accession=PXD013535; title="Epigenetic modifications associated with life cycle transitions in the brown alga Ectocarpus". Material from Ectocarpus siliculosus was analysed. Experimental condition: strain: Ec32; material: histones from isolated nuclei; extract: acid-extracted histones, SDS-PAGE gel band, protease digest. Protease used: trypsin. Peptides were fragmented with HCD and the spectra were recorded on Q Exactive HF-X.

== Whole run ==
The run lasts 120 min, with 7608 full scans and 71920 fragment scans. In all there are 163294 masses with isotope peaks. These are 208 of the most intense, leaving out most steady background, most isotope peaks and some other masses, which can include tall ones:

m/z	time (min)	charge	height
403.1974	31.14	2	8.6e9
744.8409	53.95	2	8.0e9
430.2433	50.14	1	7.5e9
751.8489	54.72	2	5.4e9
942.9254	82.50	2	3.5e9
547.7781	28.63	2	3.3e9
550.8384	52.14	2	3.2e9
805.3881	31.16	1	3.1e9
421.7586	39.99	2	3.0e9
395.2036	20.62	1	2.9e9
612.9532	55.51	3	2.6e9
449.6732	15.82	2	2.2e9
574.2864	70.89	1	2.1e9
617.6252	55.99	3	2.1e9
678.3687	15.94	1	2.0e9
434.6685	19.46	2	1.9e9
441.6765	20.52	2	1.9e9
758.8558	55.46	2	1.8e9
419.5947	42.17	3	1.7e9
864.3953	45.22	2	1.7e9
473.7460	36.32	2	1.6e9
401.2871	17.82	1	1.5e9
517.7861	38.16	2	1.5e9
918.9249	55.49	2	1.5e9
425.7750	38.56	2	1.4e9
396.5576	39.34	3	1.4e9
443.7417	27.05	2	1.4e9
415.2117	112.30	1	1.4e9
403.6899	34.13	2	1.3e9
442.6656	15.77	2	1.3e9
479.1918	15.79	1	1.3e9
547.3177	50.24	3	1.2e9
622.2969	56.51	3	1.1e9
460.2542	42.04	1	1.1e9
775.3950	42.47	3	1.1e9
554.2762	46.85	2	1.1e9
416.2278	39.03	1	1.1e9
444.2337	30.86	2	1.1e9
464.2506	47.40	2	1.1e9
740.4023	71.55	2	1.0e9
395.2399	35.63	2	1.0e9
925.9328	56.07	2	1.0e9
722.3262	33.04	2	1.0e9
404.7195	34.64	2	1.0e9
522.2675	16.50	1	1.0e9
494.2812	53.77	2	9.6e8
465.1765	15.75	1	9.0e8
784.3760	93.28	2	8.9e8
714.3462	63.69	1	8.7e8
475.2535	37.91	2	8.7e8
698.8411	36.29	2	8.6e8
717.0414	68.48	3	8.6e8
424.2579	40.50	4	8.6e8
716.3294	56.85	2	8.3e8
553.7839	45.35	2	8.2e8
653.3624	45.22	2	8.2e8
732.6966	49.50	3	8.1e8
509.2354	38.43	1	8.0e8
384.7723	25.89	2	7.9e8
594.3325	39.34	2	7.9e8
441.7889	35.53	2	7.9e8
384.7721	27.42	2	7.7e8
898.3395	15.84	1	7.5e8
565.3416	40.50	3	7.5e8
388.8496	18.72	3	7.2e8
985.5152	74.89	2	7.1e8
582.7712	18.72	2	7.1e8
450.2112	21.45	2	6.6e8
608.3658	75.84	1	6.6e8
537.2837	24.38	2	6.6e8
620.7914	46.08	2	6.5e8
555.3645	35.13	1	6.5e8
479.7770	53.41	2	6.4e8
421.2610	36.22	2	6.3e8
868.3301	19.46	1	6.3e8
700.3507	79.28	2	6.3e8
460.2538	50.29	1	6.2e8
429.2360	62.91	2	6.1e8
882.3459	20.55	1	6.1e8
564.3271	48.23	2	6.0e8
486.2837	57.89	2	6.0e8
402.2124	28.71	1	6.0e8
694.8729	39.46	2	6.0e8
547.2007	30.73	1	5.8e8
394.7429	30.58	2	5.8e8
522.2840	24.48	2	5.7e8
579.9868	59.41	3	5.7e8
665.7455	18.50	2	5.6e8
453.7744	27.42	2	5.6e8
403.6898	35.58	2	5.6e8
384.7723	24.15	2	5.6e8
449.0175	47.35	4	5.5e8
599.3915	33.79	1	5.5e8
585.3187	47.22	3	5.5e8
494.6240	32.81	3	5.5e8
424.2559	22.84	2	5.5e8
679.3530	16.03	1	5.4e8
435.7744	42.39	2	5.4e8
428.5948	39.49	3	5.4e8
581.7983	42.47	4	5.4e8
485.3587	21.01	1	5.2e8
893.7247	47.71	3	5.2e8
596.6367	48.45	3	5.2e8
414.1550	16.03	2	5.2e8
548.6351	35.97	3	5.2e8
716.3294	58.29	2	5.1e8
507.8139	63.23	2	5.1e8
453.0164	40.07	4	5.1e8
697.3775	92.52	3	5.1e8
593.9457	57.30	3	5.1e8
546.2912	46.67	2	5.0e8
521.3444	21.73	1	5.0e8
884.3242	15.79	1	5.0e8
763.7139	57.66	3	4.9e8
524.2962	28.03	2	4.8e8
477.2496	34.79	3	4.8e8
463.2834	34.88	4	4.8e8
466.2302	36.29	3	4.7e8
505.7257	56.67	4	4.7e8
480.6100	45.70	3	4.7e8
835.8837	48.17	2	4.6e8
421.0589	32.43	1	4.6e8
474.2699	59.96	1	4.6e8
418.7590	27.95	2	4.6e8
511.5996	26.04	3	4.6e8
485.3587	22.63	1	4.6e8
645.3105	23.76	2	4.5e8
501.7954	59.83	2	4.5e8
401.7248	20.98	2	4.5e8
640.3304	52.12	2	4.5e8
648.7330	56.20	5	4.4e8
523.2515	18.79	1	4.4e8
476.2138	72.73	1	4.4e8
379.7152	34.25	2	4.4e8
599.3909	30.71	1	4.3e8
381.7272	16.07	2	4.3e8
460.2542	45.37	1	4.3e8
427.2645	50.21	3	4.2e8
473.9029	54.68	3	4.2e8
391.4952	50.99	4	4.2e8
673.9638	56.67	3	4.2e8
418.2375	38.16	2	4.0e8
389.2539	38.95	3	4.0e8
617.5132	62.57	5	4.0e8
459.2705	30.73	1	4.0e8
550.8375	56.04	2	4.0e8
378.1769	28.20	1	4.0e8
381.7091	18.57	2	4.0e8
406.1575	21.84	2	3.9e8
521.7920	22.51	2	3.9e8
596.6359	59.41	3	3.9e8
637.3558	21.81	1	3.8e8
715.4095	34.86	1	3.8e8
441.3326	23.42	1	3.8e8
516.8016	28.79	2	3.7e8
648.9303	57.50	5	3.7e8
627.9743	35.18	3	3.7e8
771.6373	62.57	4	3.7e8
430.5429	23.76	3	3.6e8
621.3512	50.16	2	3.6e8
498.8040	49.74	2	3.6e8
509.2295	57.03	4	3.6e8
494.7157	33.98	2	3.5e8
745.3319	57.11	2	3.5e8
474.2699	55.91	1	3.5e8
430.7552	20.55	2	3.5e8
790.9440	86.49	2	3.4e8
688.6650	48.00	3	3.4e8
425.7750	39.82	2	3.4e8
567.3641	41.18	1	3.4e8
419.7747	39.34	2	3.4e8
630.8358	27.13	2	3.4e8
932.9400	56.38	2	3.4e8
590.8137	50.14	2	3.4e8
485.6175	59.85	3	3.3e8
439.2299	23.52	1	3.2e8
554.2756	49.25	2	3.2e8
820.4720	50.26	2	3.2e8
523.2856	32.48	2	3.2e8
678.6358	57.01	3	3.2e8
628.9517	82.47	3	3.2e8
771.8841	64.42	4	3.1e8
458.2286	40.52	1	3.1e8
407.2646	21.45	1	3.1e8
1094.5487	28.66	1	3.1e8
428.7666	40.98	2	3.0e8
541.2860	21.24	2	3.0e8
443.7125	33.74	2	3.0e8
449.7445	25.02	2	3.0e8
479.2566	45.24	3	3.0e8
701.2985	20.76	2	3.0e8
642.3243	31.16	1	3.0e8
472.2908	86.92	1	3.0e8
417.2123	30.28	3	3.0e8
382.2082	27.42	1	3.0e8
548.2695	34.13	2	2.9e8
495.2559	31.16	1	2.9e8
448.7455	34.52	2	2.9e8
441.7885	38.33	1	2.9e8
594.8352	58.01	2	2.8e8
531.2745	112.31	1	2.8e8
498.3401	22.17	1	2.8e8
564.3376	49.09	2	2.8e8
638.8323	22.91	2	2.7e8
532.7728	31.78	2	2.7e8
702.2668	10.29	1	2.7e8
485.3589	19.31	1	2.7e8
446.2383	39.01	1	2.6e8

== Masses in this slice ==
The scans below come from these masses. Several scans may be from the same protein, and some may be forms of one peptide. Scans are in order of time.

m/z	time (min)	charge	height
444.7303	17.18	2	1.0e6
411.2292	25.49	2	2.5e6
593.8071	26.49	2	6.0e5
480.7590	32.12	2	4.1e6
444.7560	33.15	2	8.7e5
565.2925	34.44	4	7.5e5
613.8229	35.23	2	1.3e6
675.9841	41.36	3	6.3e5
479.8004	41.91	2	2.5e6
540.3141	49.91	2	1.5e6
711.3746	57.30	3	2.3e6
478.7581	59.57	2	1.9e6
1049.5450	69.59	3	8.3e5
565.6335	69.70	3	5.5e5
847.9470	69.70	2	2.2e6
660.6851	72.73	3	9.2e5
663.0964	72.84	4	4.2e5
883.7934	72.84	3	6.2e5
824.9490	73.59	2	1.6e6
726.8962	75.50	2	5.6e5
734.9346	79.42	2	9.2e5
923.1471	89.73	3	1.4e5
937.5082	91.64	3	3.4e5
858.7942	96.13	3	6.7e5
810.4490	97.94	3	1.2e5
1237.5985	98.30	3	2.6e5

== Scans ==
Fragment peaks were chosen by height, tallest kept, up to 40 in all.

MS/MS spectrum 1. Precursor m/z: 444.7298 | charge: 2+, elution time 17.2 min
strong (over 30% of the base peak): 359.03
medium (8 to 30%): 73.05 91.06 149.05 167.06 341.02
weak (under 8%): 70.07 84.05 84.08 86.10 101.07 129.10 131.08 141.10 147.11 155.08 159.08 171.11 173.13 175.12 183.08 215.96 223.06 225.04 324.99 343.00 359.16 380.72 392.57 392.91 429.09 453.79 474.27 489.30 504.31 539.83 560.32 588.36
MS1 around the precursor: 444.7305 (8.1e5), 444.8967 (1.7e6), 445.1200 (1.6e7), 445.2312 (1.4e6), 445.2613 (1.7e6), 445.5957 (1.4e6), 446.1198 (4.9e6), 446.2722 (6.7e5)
Candidate: EAQSAQVR, fairly high, 90%
Peaks accounted for: 175.12: y1; 560.32: y5; 101.07: immonium Q; 84.05: immonium E-18; 183.08: b2-18

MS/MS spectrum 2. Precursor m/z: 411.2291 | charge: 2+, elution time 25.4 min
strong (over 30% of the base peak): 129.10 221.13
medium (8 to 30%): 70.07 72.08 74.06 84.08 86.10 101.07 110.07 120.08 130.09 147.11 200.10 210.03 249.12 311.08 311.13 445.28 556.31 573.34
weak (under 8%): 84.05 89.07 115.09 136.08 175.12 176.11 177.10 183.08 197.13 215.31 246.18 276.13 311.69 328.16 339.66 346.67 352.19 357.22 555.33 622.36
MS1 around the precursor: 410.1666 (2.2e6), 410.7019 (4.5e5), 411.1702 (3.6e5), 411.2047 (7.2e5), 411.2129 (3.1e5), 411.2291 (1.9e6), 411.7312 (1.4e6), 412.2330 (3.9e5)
Candidate: TFQAQVK, high, 98%
Peaks accounted for: 221.13: a2; 129.10: y1-18; 120.08: immonium F; 84.08: immonium K-17; 101.07: immonium Q; 573.34: y5; 147.11: y1; 556.31: y5-17; 445.28: y4; 130.09: y1-17; 72.08: immonium V; 74.06: a1; 200.10: internal QA; 249.12: b2; 328.16: internal QAQ; 84.05: immonium Q-17; 246.18: y2; 276.13: internal FQ; 357.22: y3-17; 352.19: y6-17^2+

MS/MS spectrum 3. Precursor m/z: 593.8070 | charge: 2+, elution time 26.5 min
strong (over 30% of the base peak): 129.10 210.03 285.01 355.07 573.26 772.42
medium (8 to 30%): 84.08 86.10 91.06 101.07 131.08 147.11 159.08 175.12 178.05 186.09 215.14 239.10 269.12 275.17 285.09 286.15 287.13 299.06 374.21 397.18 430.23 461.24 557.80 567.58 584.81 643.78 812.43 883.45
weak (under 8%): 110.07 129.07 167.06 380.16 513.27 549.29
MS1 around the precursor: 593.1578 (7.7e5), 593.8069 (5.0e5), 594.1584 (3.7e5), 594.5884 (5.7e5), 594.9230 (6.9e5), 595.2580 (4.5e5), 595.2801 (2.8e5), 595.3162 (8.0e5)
Candidate: AGGTQPTIGEAGK, high, 99%
Peaks accounted for: 772.42: y8; 129.10: y1-18; 584.81: parent-18^2+; 269.12: b4-18; 147.11: y1; 461.24: y5; 287.13: b4; 397.18: b5-18; 84.08: immonium K-17; 86.10: immonium L/I; 186.09: b3; 101.07: a2; 883.45: y9-17; 275.17: y3; 129.07: b2; 549.29: y12-18^2+

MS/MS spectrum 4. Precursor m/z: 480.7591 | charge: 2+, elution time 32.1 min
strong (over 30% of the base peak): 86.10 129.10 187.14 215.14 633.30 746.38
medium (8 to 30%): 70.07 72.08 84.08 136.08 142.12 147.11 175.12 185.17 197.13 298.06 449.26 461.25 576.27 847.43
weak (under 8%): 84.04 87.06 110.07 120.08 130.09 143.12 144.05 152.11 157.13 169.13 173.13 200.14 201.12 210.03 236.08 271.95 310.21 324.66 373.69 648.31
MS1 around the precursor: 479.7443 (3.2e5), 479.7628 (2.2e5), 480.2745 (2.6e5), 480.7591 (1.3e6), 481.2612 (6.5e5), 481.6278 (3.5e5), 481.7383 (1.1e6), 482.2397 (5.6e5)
Candidate: LTLGDGTQR, high, 99%
Peaks accounted for: 86.10: immonium L/I; 633.30: y6; 187.14: a2; 746.38: y7; 215.14: b2; 461.25: y4; 197.13: b2-18; 175.12: y1; 847.43: y8; 576.27: y5; 373.69: y7^2+; 310.21: b3-18; 84.04: immonium Q-17

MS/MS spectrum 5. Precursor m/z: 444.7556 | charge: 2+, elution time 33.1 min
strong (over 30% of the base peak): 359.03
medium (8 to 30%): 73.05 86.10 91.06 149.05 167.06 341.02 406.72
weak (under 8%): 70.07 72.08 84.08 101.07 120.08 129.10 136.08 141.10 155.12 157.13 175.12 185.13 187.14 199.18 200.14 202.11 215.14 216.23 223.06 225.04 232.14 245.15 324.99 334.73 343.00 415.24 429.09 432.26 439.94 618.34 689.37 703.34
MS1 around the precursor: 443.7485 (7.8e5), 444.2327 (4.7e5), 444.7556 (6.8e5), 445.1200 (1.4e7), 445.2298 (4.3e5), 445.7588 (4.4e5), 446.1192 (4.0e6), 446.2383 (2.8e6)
Candidate: K[+14.0157]GAGSNKGR, low, 55%; or another sequence or form, low, 45%
Peaks accounted for: 84.08: immonium K-17; 415.24: b5; 175.12: y1; 618.34: y6; 689.37: y7; 232.14: y2; 200.14: b2

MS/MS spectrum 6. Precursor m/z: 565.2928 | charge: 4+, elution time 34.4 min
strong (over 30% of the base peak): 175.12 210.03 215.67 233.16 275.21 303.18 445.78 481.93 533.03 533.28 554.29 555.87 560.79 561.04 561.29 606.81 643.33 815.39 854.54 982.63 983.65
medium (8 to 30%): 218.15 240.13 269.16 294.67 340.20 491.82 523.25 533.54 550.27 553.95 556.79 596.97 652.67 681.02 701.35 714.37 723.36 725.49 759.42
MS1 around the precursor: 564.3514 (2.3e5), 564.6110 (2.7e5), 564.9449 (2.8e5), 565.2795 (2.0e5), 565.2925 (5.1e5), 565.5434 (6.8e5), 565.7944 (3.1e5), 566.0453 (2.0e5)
Candidate: EALRESETLLRENEREQR, fairly high, 90%
Peaks accounted for: 561.04: parent-17^4+; 561.29: parent-17^4+ iso1; 481.93: y11^3+; 175.12: y1; 560.79: parent-18^4+; 606.81: y9-17^2+; 554.29: y13^3+ iso1; 815.39: b7; 303.18: y2; 550.27: y8-17^2+; 714.37: b12^2+; 652.67: b16^3+; 553.95: y13^3+; 596.97: y14^3+; 294.67: y4^2+

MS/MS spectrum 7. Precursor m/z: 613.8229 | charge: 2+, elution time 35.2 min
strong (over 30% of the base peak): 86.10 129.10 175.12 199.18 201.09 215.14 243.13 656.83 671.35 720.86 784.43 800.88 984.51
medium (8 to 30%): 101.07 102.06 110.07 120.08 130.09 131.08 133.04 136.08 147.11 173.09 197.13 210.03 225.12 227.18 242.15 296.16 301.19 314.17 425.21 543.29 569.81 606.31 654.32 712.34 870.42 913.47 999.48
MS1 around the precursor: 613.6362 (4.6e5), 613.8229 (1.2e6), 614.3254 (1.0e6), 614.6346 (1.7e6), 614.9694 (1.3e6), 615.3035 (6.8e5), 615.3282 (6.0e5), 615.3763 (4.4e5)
Candidate: ELAEIQNQGPK, high, 99%
Peaks accounted for: 86.10: immonium L/I; 215.14: a2; 129.10: y1-18; 671.35: y6; 984.51: y9; 784.43: y7; 201.09: internal AE; 243.13: b2; 913.47: y8; 543.29: y5; 296.16: b3-18; 147.11: y1; 102.06: a1; 654.32: y6-17; 301.19: y3; 314.17: b3; 425.21: b4-18; 225.12: b2-18; 242.15: internal IQ; 130.09: y1-17; 173.09: internal AE-28; 101.07: immonium Q

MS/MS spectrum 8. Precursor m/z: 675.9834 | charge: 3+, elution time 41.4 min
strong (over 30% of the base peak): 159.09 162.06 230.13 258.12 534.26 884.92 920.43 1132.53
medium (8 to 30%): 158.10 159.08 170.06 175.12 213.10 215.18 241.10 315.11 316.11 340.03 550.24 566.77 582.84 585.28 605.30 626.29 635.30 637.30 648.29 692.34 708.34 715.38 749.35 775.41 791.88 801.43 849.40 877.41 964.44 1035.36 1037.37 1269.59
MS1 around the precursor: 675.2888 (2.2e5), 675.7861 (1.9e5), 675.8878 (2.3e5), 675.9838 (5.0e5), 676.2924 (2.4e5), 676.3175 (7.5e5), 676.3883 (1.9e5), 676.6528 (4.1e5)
Candidate: WAADEIAHPASGAGSAGASSGR, high, 99%
Peaks accounted for: 1132.53: y14; 159.09: immonium W; 884.92: y20^2+; 230.13: a2; 920.43: y21^2+; 534.26: y6; 258.12: b2; 749.35: y9; 175.12: y1; 849.40: y19^2+; 605.30: y7; 566.77: y14^2+; 964.44: y12; 316.11: internal ADE; 877.41: y11; 791.88: y18^2+; 626.29: y15-18^2+; 635.30: y15^2+; 159.08: internal AS; 1269.59: y15; 692.34: y8

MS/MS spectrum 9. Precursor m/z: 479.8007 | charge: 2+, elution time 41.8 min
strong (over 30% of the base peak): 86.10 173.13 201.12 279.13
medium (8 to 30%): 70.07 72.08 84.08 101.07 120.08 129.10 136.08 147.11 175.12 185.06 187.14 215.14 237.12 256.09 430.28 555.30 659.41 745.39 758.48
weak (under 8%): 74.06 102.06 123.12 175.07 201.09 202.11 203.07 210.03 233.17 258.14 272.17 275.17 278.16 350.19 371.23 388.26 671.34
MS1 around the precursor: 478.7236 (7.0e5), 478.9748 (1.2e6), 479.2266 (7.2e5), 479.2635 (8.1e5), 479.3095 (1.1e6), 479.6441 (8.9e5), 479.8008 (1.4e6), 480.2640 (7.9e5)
Candidate: TVVGTIIQK, high, 99%
Peaks accounted for: 173.13: a2; 201.12: b2; 86.10: immonium L/I; 129.10: y1-18; 72.08: immonium V; 187.14: internal TI-28; 758.48: y7; 84.08: immonium K-17; 659.41: y6; 147.11: y1; 101.07: immonium Q; 215.14: internal TI; 258.14: y2-17; 388.26: y3; 74.06: a1; 275.17: y2; 371.23: y3-17

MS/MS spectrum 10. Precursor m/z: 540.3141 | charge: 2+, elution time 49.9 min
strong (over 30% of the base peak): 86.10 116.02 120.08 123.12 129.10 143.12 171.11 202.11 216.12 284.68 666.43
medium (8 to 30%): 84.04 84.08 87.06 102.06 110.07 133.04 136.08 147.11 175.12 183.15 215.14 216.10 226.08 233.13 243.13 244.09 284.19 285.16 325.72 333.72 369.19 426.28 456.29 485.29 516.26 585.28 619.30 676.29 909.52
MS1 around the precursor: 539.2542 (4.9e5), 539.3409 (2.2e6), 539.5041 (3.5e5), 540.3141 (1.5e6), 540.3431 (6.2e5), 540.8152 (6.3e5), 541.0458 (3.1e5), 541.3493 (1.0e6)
Candidate: AVNEPLPALR, high, 99%
Peaks accounted for: 666.43: y6; 86.10: immonium L/I; 143.12: a2; 171.11: b2; 456.29: y4; 175.12: y1; 102.06: immonium E; 909.52: y8; 285.16: b3; 84.04: immonium E-18; 87.06: immonium N; 333.72: y6^2+

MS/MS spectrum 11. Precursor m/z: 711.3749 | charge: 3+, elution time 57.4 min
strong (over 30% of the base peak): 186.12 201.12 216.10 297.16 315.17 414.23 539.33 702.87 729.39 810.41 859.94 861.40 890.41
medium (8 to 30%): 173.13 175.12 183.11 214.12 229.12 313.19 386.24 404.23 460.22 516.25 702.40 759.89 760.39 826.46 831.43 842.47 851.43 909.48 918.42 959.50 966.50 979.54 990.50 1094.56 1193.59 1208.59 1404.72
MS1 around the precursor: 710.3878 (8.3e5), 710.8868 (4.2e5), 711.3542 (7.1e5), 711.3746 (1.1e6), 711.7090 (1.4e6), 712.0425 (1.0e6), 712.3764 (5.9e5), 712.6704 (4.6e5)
Candidate: VTNVVTNPVNDHLPLDAASR, high, 99%
Peaks accounted for: 729.39: y7; 702.87: y13^2+; 859.94: y16^2+; 810.41: y15^2+; 315.17: b3; 297.16: b3-18; 414.23: b4; 186.12: internal NV-28; 216.10: internal TN; 201.12: b2; 173.13: a2; 386.24: a4; 404.23: y4; 760.39: y14^2+ iso1; 759.89: y14^2+; 1208.59: y11; 842.47: y8; 979.54: y9; 214.12: internal NV; 966.50: y18^2+; 909.48: y17^2+; 1404.72: y13; 183.11: b2-18; 175.12: y1; 229.12: internal LD; 851.43: y16-17^2+; 313.19: internal NVV; 1094.56: y10

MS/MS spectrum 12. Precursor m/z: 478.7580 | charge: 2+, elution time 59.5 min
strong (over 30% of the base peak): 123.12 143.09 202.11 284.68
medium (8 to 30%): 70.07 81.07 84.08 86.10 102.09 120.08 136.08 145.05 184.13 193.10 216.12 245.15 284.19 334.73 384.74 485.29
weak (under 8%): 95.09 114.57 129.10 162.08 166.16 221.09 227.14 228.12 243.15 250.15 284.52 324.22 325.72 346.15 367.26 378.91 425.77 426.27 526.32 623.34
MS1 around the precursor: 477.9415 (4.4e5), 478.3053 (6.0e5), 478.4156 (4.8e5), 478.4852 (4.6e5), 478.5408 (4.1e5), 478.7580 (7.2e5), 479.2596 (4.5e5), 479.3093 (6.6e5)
Candidate: GYISIFEK, fairly high, 90%
Peaks accounted for: 86.10: immonium L/I; 193.10: a2; 84.08: immonium K-17; 136.08: immonium Y; 120.08: immonium F; 129.10: y1-18; 623.34: y5; 221.09: b2

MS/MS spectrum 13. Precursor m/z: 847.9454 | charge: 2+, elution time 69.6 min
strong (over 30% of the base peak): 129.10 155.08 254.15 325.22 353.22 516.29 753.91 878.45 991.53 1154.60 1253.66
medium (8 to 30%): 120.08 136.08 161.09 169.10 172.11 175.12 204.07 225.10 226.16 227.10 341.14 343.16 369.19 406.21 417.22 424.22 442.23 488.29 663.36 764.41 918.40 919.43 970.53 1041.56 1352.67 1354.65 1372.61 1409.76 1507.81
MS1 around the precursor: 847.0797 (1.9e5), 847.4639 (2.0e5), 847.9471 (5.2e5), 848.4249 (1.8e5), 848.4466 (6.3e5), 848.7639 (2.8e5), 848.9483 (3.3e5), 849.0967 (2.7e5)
Candidate: STPGVVYINTFVNQR, high, 99%
Peaks accounted for: 1154.60: y9; 254.15: internal PGV; 1253.66: y10; 878.45: y7; 155.08: internal PG; 991.53: y8; 353.22: internal PGVV; 516.29: y4; 753.91: y13^2+; 136.08: immonium Y; 175.12: y1; 417.22: y3; 764.41: y6; 120.08: immonium F; 663.36: y5; 424.22: b5-18; 1409.76: y12; 343.16: b4; 442.23: b5; 161.09: a2

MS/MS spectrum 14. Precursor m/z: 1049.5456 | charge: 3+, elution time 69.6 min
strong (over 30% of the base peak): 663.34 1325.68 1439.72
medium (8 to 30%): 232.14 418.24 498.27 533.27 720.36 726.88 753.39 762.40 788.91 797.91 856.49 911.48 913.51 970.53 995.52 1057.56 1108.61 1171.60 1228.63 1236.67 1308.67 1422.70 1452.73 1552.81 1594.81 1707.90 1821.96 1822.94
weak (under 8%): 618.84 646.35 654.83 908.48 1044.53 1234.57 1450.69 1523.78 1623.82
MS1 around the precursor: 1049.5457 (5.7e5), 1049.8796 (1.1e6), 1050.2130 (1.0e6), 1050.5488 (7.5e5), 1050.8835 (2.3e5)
Candidate: SPSGRPISNVIQTDAAINPGNSGGPLLDSVGR, high, 99%
Peaks accounted for: 1325.68: y14; 1439.72: y15; 663.34: y14^2+; 797.91: b16^2+; 1821.96: b18; 1108.61: b11; 762.40: b15^2+; 970.53: y10; 726.88: b14^2+; 1057.56: y11; 418.24: y4; 995.52: b10; 1707.90: b17; 1594.81: b16; 1552.81: y16; 533.27: y5; 1228.63: y13; 856.49: y8; 720.36: y15^2+; 1236.67: b12; 1452.73: b14; 1171.60: y12; 788.91: b16-18^2+; 753.39: b15-18^2+; 913.51: y9; 232.14: y2; 1422.70: y15-17; 911.48: b18^2+; 498.27: b10^2+; 646.35: y6; 618.84: b12^2+; 654.83: y14-17^2+; 1523.78: b15

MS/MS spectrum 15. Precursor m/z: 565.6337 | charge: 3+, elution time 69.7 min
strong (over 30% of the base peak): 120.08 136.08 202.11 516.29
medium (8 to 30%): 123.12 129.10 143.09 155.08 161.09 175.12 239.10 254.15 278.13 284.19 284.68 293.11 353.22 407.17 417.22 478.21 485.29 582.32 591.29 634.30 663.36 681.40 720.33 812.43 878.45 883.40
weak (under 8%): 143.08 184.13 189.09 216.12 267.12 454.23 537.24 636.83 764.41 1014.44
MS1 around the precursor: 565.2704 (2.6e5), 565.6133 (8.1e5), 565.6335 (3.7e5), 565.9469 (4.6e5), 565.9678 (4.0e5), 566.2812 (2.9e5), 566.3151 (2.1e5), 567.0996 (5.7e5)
Same neutral mass as scan 13, at another charge and at about the same time. Shared peaks include scan 13's y1, y3, y4, y5, y6 and y7.
Candidate: STPGVVYINTFVNQR, high, 99%
Peaks accounted for: 136.08: immonium Y; 120.08: immonium F; 516.29: y4; 175.12: y1; 254.15: internal PGV; 663.36: y5; 878.45: y7; 417.22: y3; 353.22: internal PGVV; 161.09: a2; 764.41: y6; 189.09: b2

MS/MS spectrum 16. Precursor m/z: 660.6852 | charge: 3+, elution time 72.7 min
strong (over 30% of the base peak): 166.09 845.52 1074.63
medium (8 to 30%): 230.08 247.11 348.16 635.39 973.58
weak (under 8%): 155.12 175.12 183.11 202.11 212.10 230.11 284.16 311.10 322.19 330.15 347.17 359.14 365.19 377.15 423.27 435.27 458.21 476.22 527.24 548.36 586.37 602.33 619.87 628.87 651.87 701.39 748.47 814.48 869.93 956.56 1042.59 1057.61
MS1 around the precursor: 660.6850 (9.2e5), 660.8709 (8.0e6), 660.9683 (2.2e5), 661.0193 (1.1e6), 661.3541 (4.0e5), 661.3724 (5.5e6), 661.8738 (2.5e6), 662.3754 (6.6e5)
Candidate: LKDDEVTHDLIDALVQR, fairly high, 90%
Peaks accounted for: 175.12: y1; 701.39: y6; 869.93: y15^2+; 527.24: b9^2+; 586.37: y5; 1042.59: y9; 814.48: y7
Apparently also in the isolation window: VM[+15.9949]TQPISLIFR [z=2] - 247.11: b2; 322.19: y2; 348.16: b3; 435.27: y3; 476.22: b4; 548.36: y4; 635.39: y5; 748.47: y6; 845.52: y7; 973.58: y8; 1074.63: y9

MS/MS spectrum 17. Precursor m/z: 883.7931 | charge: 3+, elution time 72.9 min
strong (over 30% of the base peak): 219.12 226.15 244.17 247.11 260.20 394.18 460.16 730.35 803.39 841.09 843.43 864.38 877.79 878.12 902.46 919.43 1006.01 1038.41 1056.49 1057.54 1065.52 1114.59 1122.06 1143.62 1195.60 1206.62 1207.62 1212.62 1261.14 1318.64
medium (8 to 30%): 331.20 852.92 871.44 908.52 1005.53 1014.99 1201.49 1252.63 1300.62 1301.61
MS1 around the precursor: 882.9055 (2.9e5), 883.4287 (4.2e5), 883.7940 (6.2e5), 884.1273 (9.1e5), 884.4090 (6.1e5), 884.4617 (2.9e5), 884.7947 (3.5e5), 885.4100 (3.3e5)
Candidate: KPGDEISITAERVTEDGTETLFLK, fairly high, 90%
Peaks accounted for: 878.12: parent-17^3+; 1065.52: b20^2+; 1261.14: y23^2+; 1122.06: b21^2+; 877.79: parent-18^3+; 1195.60: b22^2+; 260.20: y2; 1212.62: y22^2+; 226.15: b2; 1005.53: y18^2+; 1014.99: b19^2+; 908.52: y8; 1252.63: y23-17^2+; 871.44: b16^2+

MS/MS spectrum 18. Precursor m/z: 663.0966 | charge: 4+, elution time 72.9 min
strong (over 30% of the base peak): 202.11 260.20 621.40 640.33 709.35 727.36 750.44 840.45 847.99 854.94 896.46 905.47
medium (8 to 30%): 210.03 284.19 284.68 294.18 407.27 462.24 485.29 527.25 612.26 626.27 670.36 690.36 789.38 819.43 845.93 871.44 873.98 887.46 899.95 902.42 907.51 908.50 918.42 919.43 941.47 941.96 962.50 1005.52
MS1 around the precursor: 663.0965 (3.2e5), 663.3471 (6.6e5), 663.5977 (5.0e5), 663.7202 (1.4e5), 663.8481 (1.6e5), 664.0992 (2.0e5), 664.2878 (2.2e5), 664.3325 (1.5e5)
The same neutral mass as scan 17, in a different charge state and at about the same time. The peaks in common include scan 17's b16^2+, y2 and y8.
Candidate: KPGDEISITAERVTEDGTETLFLK, high, 99%
Peaks accounted for: 727.36: b7; 905.47: y16^2+; 896.46: y16-18^2+; 709.35: b7-18; 854.94: y15^2+; 840.45: b8; 621.40: y5; 750.44: y6; 640.33: b6; 260.20: y2; 527.25: b5; 819.43: y14^2+; 407.27: y3; 899.95: b17^2+; 845.93: y15-18^2+; 871.44: b16^2+; 908.50: y8; 941.47: b18-18^2+; 941.96: b18-17^2+; 690.36: b13-17^2+

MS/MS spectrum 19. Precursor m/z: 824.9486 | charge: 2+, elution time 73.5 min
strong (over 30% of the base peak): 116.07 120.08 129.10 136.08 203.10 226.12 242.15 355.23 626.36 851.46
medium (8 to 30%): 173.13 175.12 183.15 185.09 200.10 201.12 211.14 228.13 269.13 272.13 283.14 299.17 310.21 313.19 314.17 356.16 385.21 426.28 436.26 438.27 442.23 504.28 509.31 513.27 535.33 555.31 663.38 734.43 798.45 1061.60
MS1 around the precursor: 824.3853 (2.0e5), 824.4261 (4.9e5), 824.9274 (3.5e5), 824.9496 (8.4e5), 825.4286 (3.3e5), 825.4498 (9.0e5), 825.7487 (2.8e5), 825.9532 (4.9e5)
Candidate: IQLAEAPQPIVQASSP, high, 99%
Peaks accounted for: 242.15: b2; 116.07: y1; 203.10: y2; 626.36: b6; 851.46: b8; 226.12: internal PQ; 355.23: b3; 436.26: internal PQPI; 438.27: internal QPIV; 228.13: internal VQ; 555.31: b5; 183.15: internal PI-28; 509.31: internal PIVQA; 535.33: internal PQPIV; 211.14: internal PI; 310.21: internal PIV; 313.19: internal QLA; 385.21: internal LAEA; 1061.60: b10; 663.38: internal PQPIVQ; 185.09: y2-18; 299.17: internal VQA; 272.13: y3-18; 426.28: b4; 798.45: y8; 442.23: internal QLAE; 200.10: internal QA

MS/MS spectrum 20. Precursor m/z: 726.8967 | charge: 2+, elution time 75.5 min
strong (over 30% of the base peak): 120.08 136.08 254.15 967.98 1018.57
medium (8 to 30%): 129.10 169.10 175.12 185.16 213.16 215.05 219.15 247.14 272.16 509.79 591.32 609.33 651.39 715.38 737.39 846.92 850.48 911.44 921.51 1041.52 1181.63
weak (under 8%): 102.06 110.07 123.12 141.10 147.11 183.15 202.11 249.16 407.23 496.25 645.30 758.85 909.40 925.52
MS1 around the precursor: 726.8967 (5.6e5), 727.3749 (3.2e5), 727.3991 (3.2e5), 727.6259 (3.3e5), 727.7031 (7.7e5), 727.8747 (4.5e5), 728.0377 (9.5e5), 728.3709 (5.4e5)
Candidate: GTLYPALQLSSFR, high, 99%
Peaks accounted for: 1018.57: y9; 254.15: b3-18; 136.08: immonium Y; 120.08: immonium F; 509.79: y9^2+; 175.12: y1; 272.16: b3; 737.39: y6; 169.10: internal PA; 921.51: y8; 850.48: y7; 591.32: y10^2+; 1181.63: y10; 609.33: y5; 496.25: y4; 141.10: internal PA-28

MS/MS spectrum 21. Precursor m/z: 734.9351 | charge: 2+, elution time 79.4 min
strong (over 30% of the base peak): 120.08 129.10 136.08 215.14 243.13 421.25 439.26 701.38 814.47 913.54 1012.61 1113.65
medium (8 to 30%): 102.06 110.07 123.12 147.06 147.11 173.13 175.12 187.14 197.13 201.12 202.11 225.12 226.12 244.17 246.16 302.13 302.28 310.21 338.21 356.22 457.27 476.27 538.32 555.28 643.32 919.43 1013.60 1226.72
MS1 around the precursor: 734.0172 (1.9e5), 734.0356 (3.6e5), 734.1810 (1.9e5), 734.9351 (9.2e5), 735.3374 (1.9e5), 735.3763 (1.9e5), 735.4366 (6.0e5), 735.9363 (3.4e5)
Candidate: ELLTVVLPQSLEK, high, 99%
Peaks accounted for: 701.38: y6; 913.54: y8; 243.13: b2; 215.14: a2; 814.47: y7; 129.10: y1-18; 1113.65: y10; 439.26: b4-18; 1012.61: y9; 201.12: internal TV; 538.32: b5-18; 173.13: internal TV-28; 356.22: b3; 457.27: b4; 147.11: y1; 102.06: a1; 476.27: y4; 226.12: internal PQ; 338.21: b3-18; 555.28: internal PQSLE; 1226.72: y11; 225.12: b2-18; 310.21: internal VLP

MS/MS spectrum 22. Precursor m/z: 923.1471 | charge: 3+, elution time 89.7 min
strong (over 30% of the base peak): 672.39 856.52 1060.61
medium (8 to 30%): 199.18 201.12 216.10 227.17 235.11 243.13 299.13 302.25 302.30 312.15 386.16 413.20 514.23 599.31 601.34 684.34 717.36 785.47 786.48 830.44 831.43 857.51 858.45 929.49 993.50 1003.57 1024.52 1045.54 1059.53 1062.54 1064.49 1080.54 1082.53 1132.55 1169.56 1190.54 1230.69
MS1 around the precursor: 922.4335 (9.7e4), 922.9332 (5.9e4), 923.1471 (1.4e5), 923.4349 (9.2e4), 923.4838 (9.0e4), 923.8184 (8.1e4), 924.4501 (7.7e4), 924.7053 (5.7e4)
Candidate: no confident match

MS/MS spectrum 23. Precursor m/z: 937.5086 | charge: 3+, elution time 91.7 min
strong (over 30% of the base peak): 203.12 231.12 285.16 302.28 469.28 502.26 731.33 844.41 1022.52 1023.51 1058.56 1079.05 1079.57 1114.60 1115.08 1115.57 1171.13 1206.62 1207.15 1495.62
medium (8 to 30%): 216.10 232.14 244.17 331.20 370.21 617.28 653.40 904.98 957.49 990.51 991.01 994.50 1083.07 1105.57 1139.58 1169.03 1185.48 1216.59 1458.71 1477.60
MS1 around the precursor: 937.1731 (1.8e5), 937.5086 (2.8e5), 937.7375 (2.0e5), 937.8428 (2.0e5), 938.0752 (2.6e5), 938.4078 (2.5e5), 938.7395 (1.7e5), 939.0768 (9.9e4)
Candidate: VGQLALAIGNPFGLDHTLTM[+15.9949]GVVSGLGR at M+1, fairly high, 90%
Peaks accounted for: 1022.52: y20^2+; 285.16: b3; 1114.60: y22^2+; 1171.13: y23^2+; 1206.62: y24^2+; 1079.05: y21^2+; 469.28: b5; 991.01: y20-64^2+ iso1; 370.21: internal GQLA; 1458.71: y14; 232.14: y2; 990.51: y20-64^2+; 653.40: b7; 1105.57: y22-18^2+

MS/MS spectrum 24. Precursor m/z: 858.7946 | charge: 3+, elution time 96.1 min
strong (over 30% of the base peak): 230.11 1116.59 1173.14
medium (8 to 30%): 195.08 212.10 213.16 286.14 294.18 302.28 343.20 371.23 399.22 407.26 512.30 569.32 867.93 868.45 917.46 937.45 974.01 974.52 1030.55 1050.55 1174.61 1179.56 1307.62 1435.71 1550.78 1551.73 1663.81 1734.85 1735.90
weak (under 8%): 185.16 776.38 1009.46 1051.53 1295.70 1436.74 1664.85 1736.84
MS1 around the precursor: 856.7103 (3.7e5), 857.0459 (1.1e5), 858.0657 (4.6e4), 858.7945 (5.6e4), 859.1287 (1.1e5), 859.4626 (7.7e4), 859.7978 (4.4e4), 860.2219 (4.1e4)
Candidate: TQLGDIIVAIDKQEINTEADLFK, fairly high, 90%
Peaks accounted for: 230.11: b2; 1173.14: y21^2+; 1116.59: y20^2+; 399.22: internal LGDI; 1050.55: y9; 286.14: internal LGD; 1550.78: y13; 294.18: y2; 974.01: y17^2+; 937.45: y8; 343.20: b3; 1307.62: y11; 407.26: y3; 212.10: b2-18; 213.16: internal IV; 185.16: internal IV-28

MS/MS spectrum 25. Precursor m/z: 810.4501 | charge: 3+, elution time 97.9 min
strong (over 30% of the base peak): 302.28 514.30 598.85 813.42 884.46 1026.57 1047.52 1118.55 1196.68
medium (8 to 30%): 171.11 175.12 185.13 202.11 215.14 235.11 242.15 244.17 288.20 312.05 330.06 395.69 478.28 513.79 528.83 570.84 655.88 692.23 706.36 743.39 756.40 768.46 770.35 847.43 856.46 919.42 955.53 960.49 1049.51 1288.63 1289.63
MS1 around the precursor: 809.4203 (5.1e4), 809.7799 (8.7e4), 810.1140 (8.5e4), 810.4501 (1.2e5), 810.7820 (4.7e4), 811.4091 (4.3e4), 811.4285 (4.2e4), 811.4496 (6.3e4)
Candidate: VTDLKDALVALGLAYAGNQPELR at M+2, high, 99%
Peaks accounted for: 813.42: y7; 1047.52: y9; 884.46: y8; 514.30: y4; 598.85: b12^2+; 1196.68: b12; 1026.57: b10; 1118.55: y10; 856.46: b8; 175.12: y1; 513.79: b10^2+; 743.39: b7; 185.13: internal AL; 478.28: b9^2+; 235.11: internal AY; 242.15: internal ALG; 756.40: y6; 288.20: y2; 171.11: internal VA

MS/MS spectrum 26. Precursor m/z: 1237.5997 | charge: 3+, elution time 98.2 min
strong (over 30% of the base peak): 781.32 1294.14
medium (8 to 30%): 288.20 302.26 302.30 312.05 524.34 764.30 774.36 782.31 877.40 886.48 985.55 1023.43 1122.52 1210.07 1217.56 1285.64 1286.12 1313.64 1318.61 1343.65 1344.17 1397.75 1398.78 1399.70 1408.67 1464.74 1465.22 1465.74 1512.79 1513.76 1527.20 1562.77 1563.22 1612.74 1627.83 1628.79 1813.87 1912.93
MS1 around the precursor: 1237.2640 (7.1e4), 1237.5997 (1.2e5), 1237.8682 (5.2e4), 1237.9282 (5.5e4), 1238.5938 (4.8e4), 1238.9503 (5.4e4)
Candidate: DAFSM[+15.9949]NVLEVPAGTGSGFVWDDQGNIVTNFHVIR at M+2, fairly high, 90%
Peaks accounted for: 1294.14: y24^2+; 781.32: b7; 1285.64: y24-17^2+; 985.55: y8; 886.48: y7; 1813.87: y15; 1512.79: y13; 1343.65: y25^2+; 1399.70: y26-17^2+; 1627.83: y14; 764.30: b7-17; 1397.75: y12; 288.20: y2; 1023.43: b9; 1122.52: b10; 1464.74: y27^2+; 1912.93: y16; 1562.77: y29-17^2+; 524.34: y4; 1210.07: y22^2+

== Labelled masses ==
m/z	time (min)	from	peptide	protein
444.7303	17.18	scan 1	EAQSAQVR	Serine type protease, similar to Protease Do-like 1, chloroplast (D7FK95)
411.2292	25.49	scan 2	TFQAQVK	Serine type protease, similar to Protease Do-like 1, chloroplast (D7FK95)
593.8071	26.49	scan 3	AGGTQPTIGEAGK	SAP domain-containing protein (D7FVB0)
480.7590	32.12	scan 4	LTLGDGTQR	Serine type protease, similar to Protease Do-like 1, chloroplast (D7FK95)
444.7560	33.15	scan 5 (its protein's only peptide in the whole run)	K[+14.0157]GAGSNKGR (uncertain)	Uncharacterized protein (D7G5P5), if the peptide is right (rests on one peptide)
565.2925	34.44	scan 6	EALRESETLLRENEREQR	UBA domain-containing protein (D7FUM7)
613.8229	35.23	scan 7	ELAEIQNQGPK	DNA recombination-mediator protein A (D8LKY0)
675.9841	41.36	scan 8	WAADEIAHPASGAGSAGASSGR	SAP domain-containing protein (D7FVB0)
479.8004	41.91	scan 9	TVVGTIIQK	Serine type protease, similar to Protease Do-like 1, chloroplast (D7FK95)
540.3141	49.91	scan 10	AVNEPLPALR	UBA domain-containing protein (D7FUM7)
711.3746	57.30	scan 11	VTNVVTNPVNDHLPLDAASR	DNA recombination-mediator protein A (D8LKY0)
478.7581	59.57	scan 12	GYISIFEK	Serine type protease, similar to Protease Do-like 1, chloroplast (D7FK95)
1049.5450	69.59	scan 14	SPSGRPISNVIQTDAAINPGNSGGPLLDSVGR	Serine type protease, similar to Protease Do-like 1, chloroplast (D7FK95)
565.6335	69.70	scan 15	STPGVVYINTFVNQR	Serine type protease, similar to Protease Do-like 1, chloroplast (D7FK95)
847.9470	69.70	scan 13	STPGVVYINTFVNQR	Serine type protease, similar to Protease Do-like 1, chloroplast (D7FK95)
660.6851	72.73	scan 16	LKDDEVTHDLIDALVQR	SAP domain-containing protein (D7FVB0)
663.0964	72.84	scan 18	KPGDEISITAERVTEDGTETLFLK	Serine type protease, similar to Protease Do-like 1, chloroplast (D7FK95)
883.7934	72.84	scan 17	KPGDEISITAERVTEDGTETLFLK	Serine type protease, similar to Protease Do-like 1, chloroplast (D7FK95)
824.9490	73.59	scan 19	IQLAEAPQPIVQASSP	Serine type protease, similar to Protease Do-like 1, chloroplast (D7FK95)
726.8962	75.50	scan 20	GTLYPALQLSSFR	UBA domain-containing protein (D7FUM7)
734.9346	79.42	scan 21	ELLTVVLPQSLEK	DNA recombination-mediator protein A (D8LKY0)
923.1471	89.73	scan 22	unknown	-
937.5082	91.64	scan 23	VGQLALAIGNPFGLDHTLTM[+15.9949]GVVSGLGR at M+1	Serine type protease, similar to Protease Do-like 1, chloroplast (D7FK95)
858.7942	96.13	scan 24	TQLGDIIVAIDKQEINTEADLFK	Serine type protease, similar to Protease Do-like 1, chloroplast (D7FK95)
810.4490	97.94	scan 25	VTDLKDALVALGLAYAGNQPELR at M+2	SAP domain-containing protein (D7FVB0)
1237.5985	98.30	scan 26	DAFSM[+15.9949]NVLEVPAGTGSGFVWDDQGNIVTNFHVIR at M+2	Serine type protease, similar to Protease Do-like 1, chloroplast (D7FK95)

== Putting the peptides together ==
- Scans 1, 2, 4, 9, 12, 13, 14, 15, 17, 18, 19, 23, 24 and 26: 12 peptides of Serine type protease, similar to Protease Do-like 1, chloroplast (Esi_0142_0050, D7FK95). These scans cover residues 69-149, 182-209, 213-244, 273-281, 330-352 and 358-397 of its 397 residues.
- Scans 3, 8, 16 and 25: 4 peptides of SAP domain-containing protein (Esi_0029_0059, D7FVB0). These scans cover residues 135-157, 524-540, 596-617 and 1955-1967 of its 2651 residues.
- Scans 6, 10 and 20: 3 peptides of UBA domain-containing protein (Esi_0274_0030, D7FUM7). These scans cover residues 8-20, 39-48 and 55-72 of its 149 residues.
- Scans 7, 11 and 21: 3 peptides of DNA recombination-mediator protein A (Esi_0031_0116, D8LKY0). These scans cover residues 164-174, 229-241 and 253-272 of its 316 residues.